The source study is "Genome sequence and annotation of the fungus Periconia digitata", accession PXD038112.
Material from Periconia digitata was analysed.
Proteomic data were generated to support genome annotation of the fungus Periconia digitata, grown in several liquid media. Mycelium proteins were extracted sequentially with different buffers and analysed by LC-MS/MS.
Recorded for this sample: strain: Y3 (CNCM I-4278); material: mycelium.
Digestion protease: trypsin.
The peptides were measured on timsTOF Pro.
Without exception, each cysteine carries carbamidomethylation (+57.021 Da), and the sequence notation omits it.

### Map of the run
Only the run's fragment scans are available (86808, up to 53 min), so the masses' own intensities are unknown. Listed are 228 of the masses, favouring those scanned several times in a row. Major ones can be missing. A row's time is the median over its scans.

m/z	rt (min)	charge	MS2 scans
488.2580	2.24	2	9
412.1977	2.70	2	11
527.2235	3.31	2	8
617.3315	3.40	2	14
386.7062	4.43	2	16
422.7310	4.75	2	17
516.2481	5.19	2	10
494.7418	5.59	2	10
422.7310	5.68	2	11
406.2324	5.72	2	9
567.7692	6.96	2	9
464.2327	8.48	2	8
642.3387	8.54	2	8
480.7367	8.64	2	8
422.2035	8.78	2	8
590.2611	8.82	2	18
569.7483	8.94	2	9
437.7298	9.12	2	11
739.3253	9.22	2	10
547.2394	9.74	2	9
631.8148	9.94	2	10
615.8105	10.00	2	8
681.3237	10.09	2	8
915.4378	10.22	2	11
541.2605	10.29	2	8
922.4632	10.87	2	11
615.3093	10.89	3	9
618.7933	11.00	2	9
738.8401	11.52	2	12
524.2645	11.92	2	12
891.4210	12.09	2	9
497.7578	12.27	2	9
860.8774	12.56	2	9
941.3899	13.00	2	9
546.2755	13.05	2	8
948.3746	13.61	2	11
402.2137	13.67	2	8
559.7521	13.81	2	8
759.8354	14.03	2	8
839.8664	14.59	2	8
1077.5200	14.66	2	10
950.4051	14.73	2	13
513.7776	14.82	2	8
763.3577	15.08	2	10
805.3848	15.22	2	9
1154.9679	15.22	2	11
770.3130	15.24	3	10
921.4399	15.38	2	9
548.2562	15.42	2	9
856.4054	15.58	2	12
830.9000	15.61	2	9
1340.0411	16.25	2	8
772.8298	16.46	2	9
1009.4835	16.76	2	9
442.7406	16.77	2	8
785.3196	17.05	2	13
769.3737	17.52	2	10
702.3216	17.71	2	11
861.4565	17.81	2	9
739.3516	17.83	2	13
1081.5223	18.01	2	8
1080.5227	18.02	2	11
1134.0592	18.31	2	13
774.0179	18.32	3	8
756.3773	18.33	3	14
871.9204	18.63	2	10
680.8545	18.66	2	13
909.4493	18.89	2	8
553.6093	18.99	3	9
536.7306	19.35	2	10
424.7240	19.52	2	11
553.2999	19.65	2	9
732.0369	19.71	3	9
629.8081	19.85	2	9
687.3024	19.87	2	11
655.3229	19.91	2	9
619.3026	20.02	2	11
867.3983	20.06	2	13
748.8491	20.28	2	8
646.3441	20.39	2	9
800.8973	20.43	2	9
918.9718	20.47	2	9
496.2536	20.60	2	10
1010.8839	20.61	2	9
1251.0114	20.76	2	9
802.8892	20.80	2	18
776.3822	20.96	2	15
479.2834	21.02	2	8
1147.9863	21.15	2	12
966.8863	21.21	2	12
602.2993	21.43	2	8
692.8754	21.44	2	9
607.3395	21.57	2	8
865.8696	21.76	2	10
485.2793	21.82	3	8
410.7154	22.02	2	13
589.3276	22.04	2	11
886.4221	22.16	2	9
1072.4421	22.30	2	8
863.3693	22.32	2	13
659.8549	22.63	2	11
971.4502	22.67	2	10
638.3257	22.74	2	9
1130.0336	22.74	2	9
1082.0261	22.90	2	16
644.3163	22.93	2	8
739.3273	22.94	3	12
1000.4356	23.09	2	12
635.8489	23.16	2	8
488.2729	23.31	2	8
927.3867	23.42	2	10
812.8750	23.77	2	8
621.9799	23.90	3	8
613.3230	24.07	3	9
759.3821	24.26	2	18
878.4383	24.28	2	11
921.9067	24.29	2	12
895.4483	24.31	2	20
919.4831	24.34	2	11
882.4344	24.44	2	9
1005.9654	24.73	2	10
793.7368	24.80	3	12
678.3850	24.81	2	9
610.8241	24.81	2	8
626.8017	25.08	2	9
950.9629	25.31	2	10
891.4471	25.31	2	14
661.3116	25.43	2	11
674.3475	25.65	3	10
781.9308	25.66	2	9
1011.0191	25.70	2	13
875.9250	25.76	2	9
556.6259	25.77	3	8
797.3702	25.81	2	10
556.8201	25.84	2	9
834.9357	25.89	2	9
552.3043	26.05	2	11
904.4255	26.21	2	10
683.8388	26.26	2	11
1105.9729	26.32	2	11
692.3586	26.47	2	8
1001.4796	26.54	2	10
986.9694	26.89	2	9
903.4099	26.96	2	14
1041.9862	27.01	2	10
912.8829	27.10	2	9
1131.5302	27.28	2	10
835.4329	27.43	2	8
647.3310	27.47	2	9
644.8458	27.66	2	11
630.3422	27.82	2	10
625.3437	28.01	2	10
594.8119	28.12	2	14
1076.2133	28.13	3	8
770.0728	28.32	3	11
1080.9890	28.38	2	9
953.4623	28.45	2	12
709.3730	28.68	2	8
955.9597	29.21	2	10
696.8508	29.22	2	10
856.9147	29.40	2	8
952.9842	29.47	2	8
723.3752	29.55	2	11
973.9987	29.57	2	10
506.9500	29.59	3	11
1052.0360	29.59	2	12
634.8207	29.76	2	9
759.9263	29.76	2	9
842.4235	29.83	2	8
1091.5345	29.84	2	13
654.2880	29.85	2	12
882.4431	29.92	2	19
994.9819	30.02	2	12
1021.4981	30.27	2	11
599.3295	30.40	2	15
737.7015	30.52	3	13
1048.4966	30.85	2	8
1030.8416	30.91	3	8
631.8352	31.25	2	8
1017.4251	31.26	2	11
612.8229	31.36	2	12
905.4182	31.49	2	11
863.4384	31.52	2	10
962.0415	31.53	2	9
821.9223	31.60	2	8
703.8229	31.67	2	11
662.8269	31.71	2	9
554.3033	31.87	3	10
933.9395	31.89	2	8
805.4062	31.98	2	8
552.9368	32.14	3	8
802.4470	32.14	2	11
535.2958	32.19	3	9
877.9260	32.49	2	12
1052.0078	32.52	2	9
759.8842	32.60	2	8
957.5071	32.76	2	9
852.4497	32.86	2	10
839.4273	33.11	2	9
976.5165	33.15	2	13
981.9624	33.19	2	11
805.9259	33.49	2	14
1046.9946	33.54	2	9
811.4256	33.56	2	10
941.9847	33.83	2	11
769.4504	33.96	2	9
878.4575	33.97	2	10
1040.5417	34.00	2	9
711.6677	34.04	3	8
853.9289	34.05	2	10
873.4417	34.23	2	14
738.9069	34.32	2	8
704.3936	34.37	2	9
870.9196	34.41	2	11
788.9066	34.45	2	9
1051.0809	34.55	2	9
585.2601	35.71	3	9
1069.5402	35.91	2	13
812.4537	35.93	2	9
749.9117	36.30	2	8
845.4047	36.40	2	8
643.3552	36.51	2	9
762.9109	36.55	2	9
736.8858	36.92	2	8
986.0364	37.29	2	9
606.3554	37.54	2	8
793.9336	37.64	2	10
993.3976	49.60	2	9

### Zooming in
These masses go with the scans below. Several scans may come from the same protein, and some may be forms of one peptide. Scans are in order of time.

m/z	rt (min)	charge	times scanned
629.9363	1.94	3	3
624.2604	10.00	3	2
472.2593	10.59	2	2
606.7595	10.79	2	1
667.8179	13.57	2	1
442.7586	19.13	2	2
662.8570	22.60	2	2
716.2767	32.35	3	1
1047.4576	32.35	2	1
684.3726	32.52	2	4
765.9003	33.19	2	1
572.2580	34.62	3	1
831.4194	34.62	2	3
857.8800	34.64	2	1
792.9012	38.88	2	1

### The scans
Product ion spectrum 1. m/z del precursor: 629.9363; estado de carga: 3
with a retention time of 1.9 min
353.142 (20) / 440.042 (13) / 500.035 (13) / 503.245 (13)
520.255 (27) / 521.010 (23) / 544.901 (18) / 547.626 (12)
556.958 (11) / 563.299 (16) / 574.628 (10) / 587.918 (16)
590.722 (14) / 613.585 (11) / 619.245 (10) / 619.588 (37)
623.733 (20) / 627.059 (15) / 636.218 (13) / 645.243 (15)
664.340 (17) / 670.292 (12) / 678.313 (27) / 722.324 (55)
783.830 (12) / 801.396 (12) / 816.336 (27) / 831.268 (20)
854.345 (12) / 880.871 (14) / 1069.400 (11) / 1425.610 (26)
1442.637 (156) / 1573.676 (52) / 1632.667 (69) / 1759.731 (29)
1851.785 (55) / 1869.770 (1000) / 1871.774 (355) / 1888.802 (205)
Sequence: QEGMSNSDTHHTSEISK
Estimated confidence: 0.90
Fragment ions: y9++ = 520.255, y5 = 563.299, y6 = 664.340, y12++ = 678.313, y7 = 801.396, b10-H2O = 1069.400, y13-NH3 = 1425.610, y13 = 1442.637, y14 = 1573.676, y16 = 1759.731

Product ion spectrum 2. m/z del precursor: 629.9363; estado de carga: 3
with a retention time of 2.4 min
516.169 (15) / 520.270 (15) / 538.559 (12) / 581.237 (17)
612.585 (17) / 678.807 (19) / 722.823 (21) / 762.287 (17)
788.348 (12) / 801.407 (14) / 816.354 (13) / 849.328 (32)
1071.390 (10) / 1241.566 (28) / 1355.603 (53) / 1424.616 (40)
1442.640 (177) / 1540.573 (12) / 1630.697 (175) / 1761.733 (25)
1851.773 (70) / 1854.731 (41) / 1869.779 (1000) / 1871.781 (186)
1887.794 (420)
Sequence: QEGMSNSDTHHTSEISK
Estimated confidence: 0.90
Fragment ions: b5-NH3 = 516.169, b14-H2O++ = 762.287, y7 = 801.407, y11 = 1241.566, y12 = 1355.603, y13-H2O = 1424.616, y13 = 1442.640, y15 = 1630.697, precursor = 1887.794

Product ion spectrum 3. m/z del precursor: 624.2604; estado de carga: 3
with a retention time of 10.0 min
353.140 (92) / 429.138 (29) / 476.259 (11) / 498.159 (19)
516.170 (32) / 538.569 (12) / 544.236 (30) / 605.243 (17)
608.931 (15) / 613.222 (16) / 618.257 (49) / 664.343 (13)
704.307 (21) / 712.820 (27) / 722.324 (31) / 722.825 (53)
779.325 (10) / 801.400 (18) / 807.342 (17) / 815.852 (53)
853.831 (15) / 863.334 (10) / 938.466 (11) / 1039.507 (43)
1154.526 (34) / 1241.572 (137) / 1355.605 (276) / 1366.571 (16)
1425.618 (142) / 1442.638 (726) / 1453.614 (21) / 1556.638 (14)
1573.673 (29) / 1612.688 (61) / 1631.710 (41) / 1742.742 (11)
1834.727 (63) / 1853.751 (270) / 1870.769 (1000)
Compared with scan 1, the neutral mass is about 17.03 Da lighter. Recurring here: scan 1's y6, y7, y13 and y14.
Sequence: (-17.03)-QEGMSNSDTHHTSEISK
Estimated confidence: 0.99
Fragment ions: b4 = 429.138, b5-H2O = 498.159, b5 = 516.170, y15+++ = 544.236, precursor-H2O+++ = 618.257, y6 = 664.343, y13-H2O++ = 712.820, y7 = 801.400, y15-NH3++ = 807.342, y15++ = 815.852, b16-H2O++ = 853.831, y8 = 938.466, y9 = 1039.507, y10 = 1154.526, y11 = 1241.572, y12 = 1355.605, y13-NH3 = 1425.618, y13 = 1442.638, y14-NH3 = 1556.638, y14 = 1573.673, y15-H2O = 1612.688, precursor = 1870.769

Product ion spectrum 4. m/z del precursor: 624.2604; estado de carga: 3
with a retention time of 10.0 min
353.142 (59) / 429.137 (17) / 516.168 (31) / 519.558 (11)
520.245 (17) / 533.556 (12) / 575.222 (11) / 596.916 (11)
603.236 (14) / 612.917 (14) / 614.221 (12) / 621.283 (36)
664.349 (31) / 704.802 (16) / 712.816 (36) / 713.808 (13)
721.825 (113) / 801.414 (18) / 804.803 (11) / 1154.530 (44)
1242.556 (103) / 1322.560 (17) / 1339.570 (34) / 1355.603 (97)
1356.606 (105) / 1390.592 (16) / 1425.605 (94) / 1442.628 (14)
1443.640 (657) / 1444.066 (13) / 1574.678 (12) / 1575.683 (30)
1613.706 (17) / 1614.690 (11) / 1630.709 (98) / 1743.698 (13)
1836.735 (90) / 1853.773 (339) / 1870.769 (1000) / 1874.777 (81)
Same precursor as scan 3 and at about the same time. Shared peaks include that scan's b4, b5, y6, y7, y10, y12 and y13.
Sequence: (-17.03)-QEGMSNSDTHHTSEISK
Estimated confidence: 0.90
Fragment ions: b4 = 429.137, b5 = 516.168, y11++ = 621.283, y6 = 664.349, y13-H2O++ = 712.816, y13++ = 721.825, y7 = 801.414, y10 = 1154.530, y12 = 1355.603, y12 isotope = 1356.606, y13-NH3 = 1425.605, y13 = 1442.628, y15-NH3 = 1613.706, y15 = 1630.709, precursor = 1870.769

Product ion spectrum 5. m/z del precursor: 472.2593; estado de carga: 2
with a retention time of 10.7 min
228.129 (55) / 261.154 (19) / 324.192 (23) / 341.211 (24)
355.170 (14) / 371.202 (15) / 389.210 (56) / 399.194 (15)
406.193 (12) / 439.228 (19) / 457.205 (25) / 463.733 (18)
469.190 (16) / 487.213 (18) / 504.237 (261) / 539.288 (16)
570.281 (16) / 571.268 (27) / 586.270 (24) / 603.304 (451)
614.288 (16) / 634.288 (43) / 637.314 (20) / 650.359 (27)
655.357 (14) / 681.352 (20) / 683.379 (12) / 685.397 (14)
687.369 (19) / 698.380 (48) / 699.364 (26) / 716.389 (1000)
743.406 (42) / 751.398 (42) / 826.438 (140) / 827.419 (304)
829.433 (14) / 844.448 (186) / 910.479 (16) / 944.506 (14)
Sequence: VQLVDQNK
Estimated confidence: 0.99
Fragment ions: b2 = 228.129, y2 = 261.154, b3-NH3 = 324.192, b3 = 341.211, y3-H2O = 371.202, y3 = 389.210, y4-NH3 = 487.213, y4 = 504.237, y5 = 603.304, y6-H2O = 698.380, y6-NH3 = 699.364, y6 = 716.389, y7-H2O = 826.438, y7-NH3 = 827.419, y7 = 844.448

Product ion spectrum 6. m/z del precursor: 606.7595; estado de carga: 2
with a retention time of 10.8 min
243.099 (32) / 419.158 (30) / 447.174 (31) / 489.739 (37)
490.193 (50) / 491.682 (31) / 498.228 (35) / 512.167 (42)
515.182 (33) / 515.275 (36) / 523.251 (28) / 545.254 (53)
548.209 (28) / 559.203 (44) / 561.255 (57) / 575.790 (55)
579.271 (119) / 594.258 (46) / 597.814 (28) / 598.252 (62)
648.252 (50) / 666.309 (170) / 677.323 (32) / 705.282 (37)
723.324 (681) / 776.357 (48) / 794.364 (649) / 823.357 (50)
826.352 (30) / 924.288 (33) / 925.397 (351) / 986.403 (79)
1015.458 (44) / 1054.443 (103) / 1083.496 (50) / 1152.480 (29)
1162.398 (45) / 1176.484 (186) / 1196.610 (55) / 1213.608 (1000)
Sequence: GTEMAGSGPYDK
Estimated confidence: 0.99
Fragment ions: b4 = 419.158, b5 = 490.193, y5-H2O = 561.255, y5 = 579.271, precursor-NH3++ = 598.252, y6 = 666.309, y7 = 723.324, y8-H2O = 776.357, y8 = 794.364, y9 = 925.397, y10 = 1054.443

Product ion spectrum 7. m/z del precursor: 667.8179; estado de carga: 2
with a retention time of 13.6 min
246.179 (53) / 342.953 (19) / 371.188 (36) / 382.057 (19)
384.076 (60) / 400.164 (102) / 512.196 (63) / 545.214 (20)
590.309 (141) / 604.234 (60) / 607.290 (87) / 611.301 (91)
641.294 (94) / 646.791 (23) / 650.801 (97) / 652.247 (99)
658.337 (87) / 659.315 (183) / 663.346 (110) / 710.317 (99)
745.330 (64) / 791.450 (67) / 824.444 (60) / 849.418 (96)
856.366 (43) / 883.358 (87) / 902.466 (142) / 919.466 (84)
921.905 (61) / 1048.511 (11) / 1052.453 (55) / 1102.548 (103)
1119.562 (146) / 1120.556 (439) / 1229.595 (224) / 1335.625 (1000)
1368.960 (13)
Sequence: SQAEESLSQEVK
Estimated confidence: 0.99
Fragment ions: y2 = 246.179, b5 = 545.214, y5 = 590.309, b7 = 745.330, y8 = 919.466, y9 = 1048.511, y11-H2O = 1229.595

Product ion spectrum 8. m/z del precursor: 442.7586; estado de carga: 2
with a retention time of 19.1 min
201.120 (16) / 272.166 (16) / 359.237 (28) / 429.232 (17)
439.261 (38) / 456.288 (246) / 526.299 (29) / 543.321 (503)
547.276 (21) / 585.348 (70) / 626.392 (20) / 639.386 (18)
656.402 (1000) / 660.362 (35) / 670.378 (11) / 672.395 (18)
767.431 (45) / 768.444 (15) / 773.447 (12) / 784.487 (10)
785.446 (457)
Sequence: VEISPALR
Estimated confidence: 0.99
Fragment ions: a2 = 201.120, y5++ = 272.166, y3 = 359.237, b4 = 429.232, y4-NH3 = 439.261, y4 = 456.288, y5-NH3 = 526.299, y5 = 543.321, y6 = 656.402, y7-H2O = 767.431, y7 = 785.446

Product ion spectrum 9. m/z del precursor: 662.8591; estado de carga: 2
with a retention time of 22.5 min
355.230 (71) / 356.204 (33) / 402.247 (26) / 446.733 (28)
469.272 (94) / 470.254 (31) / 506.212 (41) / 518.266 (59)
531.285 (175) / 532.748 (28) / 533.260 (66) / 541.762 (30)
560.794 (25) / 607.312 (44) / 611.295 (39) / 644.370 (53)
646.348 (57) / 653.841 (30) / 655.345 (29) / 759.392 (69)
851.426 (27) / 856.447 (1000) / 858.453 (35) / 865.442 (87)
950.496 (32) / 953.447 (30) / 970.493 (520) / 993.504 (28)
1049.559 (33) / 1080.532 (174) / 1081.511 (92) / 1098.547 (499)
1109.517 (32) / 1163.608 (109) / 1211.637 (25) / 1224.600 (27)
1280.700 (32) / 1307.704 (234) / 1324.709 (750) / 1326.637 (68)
Sequence: not identified

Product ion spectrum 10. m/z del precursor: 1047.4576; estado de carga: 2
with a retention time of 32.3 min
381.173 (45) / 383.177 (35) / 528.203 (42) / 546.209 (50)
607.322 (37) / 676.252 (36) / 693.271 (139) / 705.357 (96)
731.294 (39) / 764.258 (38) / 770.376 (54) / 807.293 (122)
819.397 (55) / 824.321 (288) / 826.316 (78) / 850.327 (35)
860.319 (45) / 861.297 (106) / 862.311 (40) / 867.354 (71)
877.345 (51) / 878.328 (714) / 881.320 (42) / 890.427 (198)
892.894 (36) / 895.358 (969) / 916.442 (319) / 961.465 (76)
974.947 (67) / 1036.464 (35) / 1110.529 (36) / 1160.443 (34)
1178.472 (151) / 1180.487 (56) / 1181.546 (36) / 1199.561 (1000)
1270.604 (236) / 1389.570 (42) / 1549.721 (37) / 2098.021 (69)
Sequence: NSETNFMAPGEPNPQVAYGA
Estimated confidence: 0.90
Fragment ions: y4 = 381.173, b5-H2O = 528.203, b5 = 546.209, b6-NH3 = 676.252, b6 = 693.271, y7 = 705.357, b7-NH3 = 807.293, y8 = 819.397, b7 = 824.321, b8-H2O = 877.345, b8-NH3 = 878.328, b8 = 895.358, y9 = 916.442, b11 = 1178.472, y12-H2O = 1181.546, y12 = 1199.561, y13 = 1270.604, b13 = 1389.570

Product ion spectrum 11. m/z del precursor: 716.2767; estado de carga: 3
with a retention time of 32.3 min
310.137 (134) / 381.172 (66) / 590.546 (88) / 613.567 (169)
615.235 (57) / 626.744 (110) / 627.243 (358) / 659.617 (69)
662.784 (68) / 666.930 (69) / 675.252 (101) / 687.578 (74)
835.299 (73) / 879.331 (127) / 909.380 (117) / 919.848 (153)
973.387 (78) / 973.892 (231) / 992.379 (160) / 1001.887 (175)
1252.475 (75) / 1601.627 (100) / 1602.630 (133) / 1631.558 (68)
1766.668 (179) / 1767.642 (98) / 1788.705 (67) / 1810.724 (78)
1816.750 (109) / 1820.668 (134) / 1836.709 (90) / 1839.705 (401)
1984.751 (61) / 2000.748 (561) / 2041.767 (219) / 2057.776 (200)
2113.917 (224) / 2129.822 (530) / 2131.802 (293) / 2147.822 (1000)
Sequence: NSETNFMAPGEPNPQVAYGA + an iron(III) ion in place of three protons (+52.911 Da) (site open)
Estimated confidence: 0.35
Alternatives: other (0.65)
Fragment ions: y3 = 310.137, y4 = 381.172, y12 = 1252.475, y15 = 1601.627, y15 isotope = 1602.630, b16 = 1766.668, y17 = 1816.750, b17-NH3 = 1820.668, b18 = 2000.748, b19 = 2057.776

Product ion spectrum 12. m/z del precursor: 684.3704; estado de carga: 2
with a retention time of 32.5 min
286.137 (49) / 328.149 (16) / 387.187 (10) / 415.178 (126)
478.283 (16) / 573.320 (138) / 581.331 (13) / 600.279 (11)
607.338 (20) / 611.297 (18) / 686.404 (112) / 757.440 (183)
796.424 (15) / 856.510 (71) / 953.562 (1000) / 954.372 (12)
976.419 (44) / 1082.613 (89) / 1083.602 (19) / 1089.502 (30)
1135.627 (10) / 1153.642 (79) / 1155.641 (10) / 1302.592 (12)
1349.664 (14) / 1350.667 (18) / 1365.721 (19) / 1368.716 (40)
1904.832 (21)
Sequence: DVAEPVALPELSK
Estimated confidence: 0.99
Fragment ions: b3 = 286.137, a4 = 387.187, b4 = 415.178, y5 = 573.320, int. PVALPE = 607.338, b6 = 611.297, y6 = 686.404, y7 = 757.440, y8 = 856.510, y9 = 953.562, y10 = 1082.613, y11-H2O = 1135.627, y11 = 1153.642

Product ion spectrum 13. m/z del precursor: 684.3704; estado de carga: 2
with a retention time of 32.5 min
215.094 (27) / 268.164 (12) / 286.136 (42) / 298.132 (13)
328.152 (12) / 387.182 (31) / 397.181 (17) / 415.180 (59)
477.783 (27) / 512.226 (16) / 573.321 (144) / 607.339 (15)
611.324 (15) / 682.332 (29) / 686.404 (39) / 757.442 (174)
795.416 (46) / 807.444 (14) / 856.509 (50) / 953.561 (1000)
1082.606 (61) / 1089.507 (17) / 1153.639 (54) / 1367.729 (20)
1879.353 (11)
Same precursor as scan 12 and at about the same time. Recurring here: that scan's b4, y5, y6, y7, y8, y9, y10 and y11.
Sequence: DVAEPVALPELSK
Estimated confidence: 0.99
Fragment ions: int. PVA = 268.164, b3 = 286.136, a4 = 387.182, b4 = 415.180, y5 = 573.321, int. PVALPE = 607.339, b7 = 682.332, y6 = 686.404, y7 = 757.442, b8 = 795.416, y8 = 856.509, y9 = 953.561, y10 = 1082.606, y11 = 1153.639, precursor = 1367.729

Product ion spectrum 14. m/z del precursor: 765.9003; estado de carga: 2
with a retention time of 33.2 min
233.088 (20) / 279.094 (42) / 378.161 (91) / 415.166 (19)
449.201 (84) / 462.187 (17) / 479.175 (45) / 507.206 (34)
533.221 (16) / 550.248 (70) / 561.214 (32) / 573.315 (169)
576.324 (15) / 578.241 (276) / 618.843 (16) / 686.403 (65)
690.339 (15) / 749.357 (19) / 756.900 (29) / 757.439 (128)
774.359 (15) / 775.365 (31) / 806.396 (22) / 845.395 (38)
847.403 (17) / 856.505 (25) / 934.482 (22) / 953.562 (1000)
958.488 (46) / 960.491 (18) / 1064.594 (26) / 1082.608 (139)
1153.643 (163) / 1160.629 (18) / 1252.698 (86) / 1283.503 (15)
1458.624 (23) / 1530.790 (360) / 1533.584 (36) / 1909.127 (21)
Compared with scan 12, the neutral mass is about 163.06 Da heavier. Recurring here: scan 12's y5, y6, y7, y8, y9, y10 and y11. Moved by the same mass: that scan's b3 to 449.201 (b4 here), b4 to 578.241 (b5 here), b6 to 774.359 (b7 here).
Sequence: YDVAEPVALPELSK
Estimated confidence: 0.99
Fragment ions: b2 = 279.094, b3 = 378.161, b4 = 449.201, a5 = 550.248, y5 = 573.315, b5 = 578.241, y6 = 686.403, precursor-H2O++ = 756.900, y7 = 757.439, b7 = 774.359, b8 = 845.395, y8 = 856.505, y9 = 953.562, b9 = 958.488, y10-H2O = 1064.594, y10 = 1082.608, y11 = 1153.643, y12 = 1252.698, precursor = 1530.790

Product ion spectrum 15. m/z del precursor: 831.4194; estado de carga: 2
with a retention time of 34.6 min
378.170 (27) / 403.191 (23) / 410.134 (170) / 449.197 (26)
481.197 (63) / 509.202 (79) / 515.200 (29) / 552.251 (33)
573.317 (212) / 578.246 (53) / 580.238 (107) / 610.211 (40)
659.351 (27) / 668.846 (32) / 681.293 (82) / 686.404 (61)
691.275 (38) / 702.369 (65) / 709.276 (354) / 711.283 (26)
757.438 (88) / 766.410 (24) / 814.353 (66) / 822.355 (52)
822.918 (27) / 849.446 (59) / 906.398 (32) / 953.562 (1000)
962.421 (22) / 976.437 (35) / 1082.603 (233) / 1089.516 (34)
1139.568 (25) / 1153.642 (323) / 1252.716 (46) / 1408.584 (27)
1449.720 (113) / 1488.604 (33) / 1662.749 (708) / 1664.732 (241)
Against scan 14, the neutral mass is about 131.04 Da heavier. Shared peaks include scan 14's y5, y6, y7, y9, y10, y11 and y12. Shifted by that mass: scan 14's b2 to 410.134 (b3 here), b3 to 509.202 (b4 here), b4 to 580.238 (b5 here), b5 to 709.276 (b6 here), b8 to 976.437 (b9 here).
Sequence: MYDVAEPVALPELSK
Estimated confidence: 0.99
Fragment ions: b3 = 410.134, int. YDVA = 449.197, b4 = 509.202, y5 = 573.317, b5 = 580.238, y6 = 686.404, b6-H2O = 691.275, b6 = 709.276, y7 = 757.438, precursor-NH3++ = 822.918, y9 = 953.562, b9 = 976.437, y10 = 1082.603, b10 = 1089.516, y11 = 1153.642, y12 = 1252.716

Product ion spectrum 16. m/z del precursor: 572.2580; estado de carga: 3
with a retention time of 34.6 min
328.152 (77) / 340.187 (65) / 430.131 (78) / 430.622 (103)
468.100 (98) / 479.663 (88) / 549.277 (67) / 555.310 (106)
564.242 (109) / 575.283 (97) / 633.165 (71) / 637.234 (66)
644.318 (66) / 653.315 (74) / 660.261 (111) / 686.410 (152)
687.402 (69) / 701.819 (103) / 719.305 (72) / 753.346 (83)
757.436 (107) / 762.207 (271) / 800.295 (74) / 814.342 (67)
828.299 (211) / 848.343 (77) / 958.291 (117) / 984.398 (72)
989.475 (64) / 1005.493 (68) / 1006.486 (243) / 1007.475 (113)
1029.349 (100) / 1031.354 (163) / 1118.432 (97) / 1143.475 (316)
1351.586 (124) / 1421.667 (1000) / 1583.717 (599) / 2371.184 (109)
Sequence: MYDVAEPVALPELSK plus an iron(III) ion in place of three protons (+52.911 Da), site not determined
Estimated confidence: 0.40
Alternatives: other (0.60)
Fragment ions: int. LPE = 340.187, y5-H2O = 555.310, y12-H2O++ = 644.318, y12++ = 653.315, y6 = 686.410, y13-H2O++ = 701.819, y7 = 757.436, b6 = 762.207, b9 = 1029.349, y14 = 1583.717

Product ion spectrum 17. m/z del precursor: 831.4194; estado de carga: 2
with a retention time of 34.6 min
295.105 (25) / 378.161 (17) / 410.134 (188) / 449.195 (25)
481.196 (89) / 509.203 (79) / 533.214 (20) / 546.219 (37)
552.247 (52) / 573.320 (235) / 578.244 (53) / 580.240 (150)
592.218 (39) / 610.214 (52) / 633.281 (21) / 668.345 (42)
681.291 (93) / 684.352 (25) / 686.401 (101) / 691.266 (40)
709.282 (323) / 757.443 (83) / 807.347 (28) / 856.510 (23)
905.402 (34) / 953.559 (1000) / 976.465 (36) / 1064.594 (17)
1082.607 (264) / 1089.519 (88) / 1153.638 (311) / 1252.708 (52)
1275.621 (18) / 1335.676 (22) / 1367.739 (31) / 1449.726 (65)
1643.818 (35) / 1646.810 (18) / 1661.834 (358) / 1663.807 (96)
Same precursor as scan 15 and at about the same time. Shared peaks include that scan's b10, y5, y6, y7, y9, y10, y11 and y12.
Sequence: MYDVAEPVALPELSK
Estimated confidence: 0.99
Fragment ions: b2 = 295.105, int. YDV = 378.161, b3 = 410.134, b4 = 509.203, a5 = 552.247, y5 = 573.320, b5 = 580.240, a6 = 681.291, y6 = 686.401, b6-H2O = 691.266, b6 = 709.282, y7 = 757.443, y8 = 856.510, b8 = 905.402, y9 = 953.559, y10-H2O = 1064.594, y10 = 1082.607, b10 = 1089.519, y11 = 1153.638, y12 = 1252.708, y13 = 1367.739, precursor = 1661.834

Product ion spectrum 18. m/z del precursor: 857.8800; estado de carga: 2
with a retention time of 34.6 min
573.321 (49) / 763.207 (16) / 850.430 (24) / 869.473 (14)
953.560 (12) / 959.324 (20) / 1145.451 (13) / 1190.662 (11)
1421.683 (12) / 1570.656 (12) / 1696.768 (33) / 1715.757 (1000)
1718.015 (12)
Sequence: MYDVAEPVALPELSK + an iron(III) ion in place of three protons (+52.911 Da) (site open)
Estimated confidence: 0.40
Alternatives: other (0.60)
Fragment ions: y5 = 573.321, y9 = 953.560

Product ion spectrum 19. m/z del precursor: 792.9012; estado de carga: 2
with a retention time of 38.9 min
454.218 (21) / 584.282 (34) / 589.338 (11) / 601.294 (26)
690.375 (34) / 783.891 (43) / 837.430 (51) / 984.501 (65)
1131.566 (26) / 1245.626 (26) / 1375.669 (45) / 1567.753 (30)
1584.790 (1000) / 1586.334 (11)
Sequence: PIENFFFTDVISR
Estimated confidence: 0.99
Fragment ions: b4 = 454.218, b5-NH3 = 584.282, y5 = 589.338, b5 = 601.294, y6 = 690.375, precursor-H2O++ = 783.891, y7 = 837.430, y8 = 984.501, y9 = 1131.566, y10 = 1245.626, precursor = 1584.790

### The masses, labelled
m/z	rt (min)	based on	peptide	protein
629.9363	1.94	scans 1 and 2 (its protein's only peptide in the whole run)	QEGMSNSDTHHTSEISK	Uncharacterized protein (A0A9W4XRQ4) (rests on one peptide)
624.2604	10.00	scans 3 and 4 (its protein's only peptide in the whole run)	(-17.03)-QEGMSNSDTHHTSEISK	Uncharacterized protein (A0A9W4XRQ4) (rests on one peptide)
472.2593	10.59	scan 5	VQLVDQNK	NADH-ubiquinone oxidoreductase 78 kDa subunit, mitochondrial (A0A9W4XGM6)
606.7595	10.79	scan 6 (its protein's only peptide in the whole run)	GTEMAGSGPYDK	Peptide-methionine (R)-S-oxide reductase (A0A9W4UBS6) (rests on one peptide)
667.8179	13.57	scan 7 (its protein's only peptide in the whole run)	SQAEESLSQEVK	Uncharacterized protein (A0A9W4UU84) (rests on one peptide)
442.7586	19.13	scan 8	VEISPALR	NADH-ubiquinone oxidoreductase 78 kDa subunit, mitochondrial (A0A9W4XGM6)
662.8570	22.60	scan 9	unknown	-
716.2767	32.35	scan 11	NSETNFMAPGEPNPQVAYGA with an iron(III) ion in place of three protons (+52.911 Da) (unlocalised) (only a guess)	NADH-ubiquinone oxidoreductase 78 kDa subunit, mitochondrial (A0A9W4XGM6), if the peptide is right
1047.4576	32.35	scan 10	NSETNFMAPGEPNPQVAYGA	NADH-ubiquinone oxidoreductase 78 kDa subunit, mitochondrial (A0A9W4XGM6)
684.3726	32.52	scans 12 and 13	DVAEPVALPELSK	NADH-ubiquinone oxidoreductase 78 kDa subunit, mitochondrial (A0A9W4XGM6)
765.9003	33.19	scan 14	YDVAEPVALPELSK	NADH-ubiquinone oxidoreductase 78 kDa subunit, mitochondrial (A0A9W4XGM6)
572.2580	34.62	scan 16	MYDVAEPVALPELSK with an iron(III) ion in place of three protons (+52.911 Da); the site is not settled (only a guess)	NADH-ubiquinone oxidoreductase 78 kDa subunit, mitochondrial (A0A9W4XGM6), if the peptide is right
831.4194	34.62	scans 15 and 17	MYDVAEPVALPELSK	NADH-ubiquinone oxidoreductase 78 kDa subunit, mitochondrial (A0A9W4XGM6)
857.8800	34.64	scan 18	MYDVAEPVALPELSK and an iron(III) ion in place of three protons (+52.911 Da), position not fixed by the fragments (only a guess)	NADH-ubiquinone oxidoreductase 78 kDa subunit, mitochondrial (A0A9W4XGM6), if the peptide is right
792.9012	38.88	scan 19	PIENFFFTDVISR	NADH-ubiquinone oxidoreductase 78 kDa subunit, mitochondrial (A0A9W4XGM6)

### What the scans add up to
- Scans 5, 8, 10, 12, 13, 14, 15, 17 and 19: 7 peptides of NADH-ubiquinone oxidoreductase 78 kDa subunit, mitochondrial (PDIGIT_LOCUS3980, A0A9W4XGM6). These scans cover residues 650-680, 692-704 and 720-739 of its 739 residues. Scans 11, 16 and 18 may belong here too.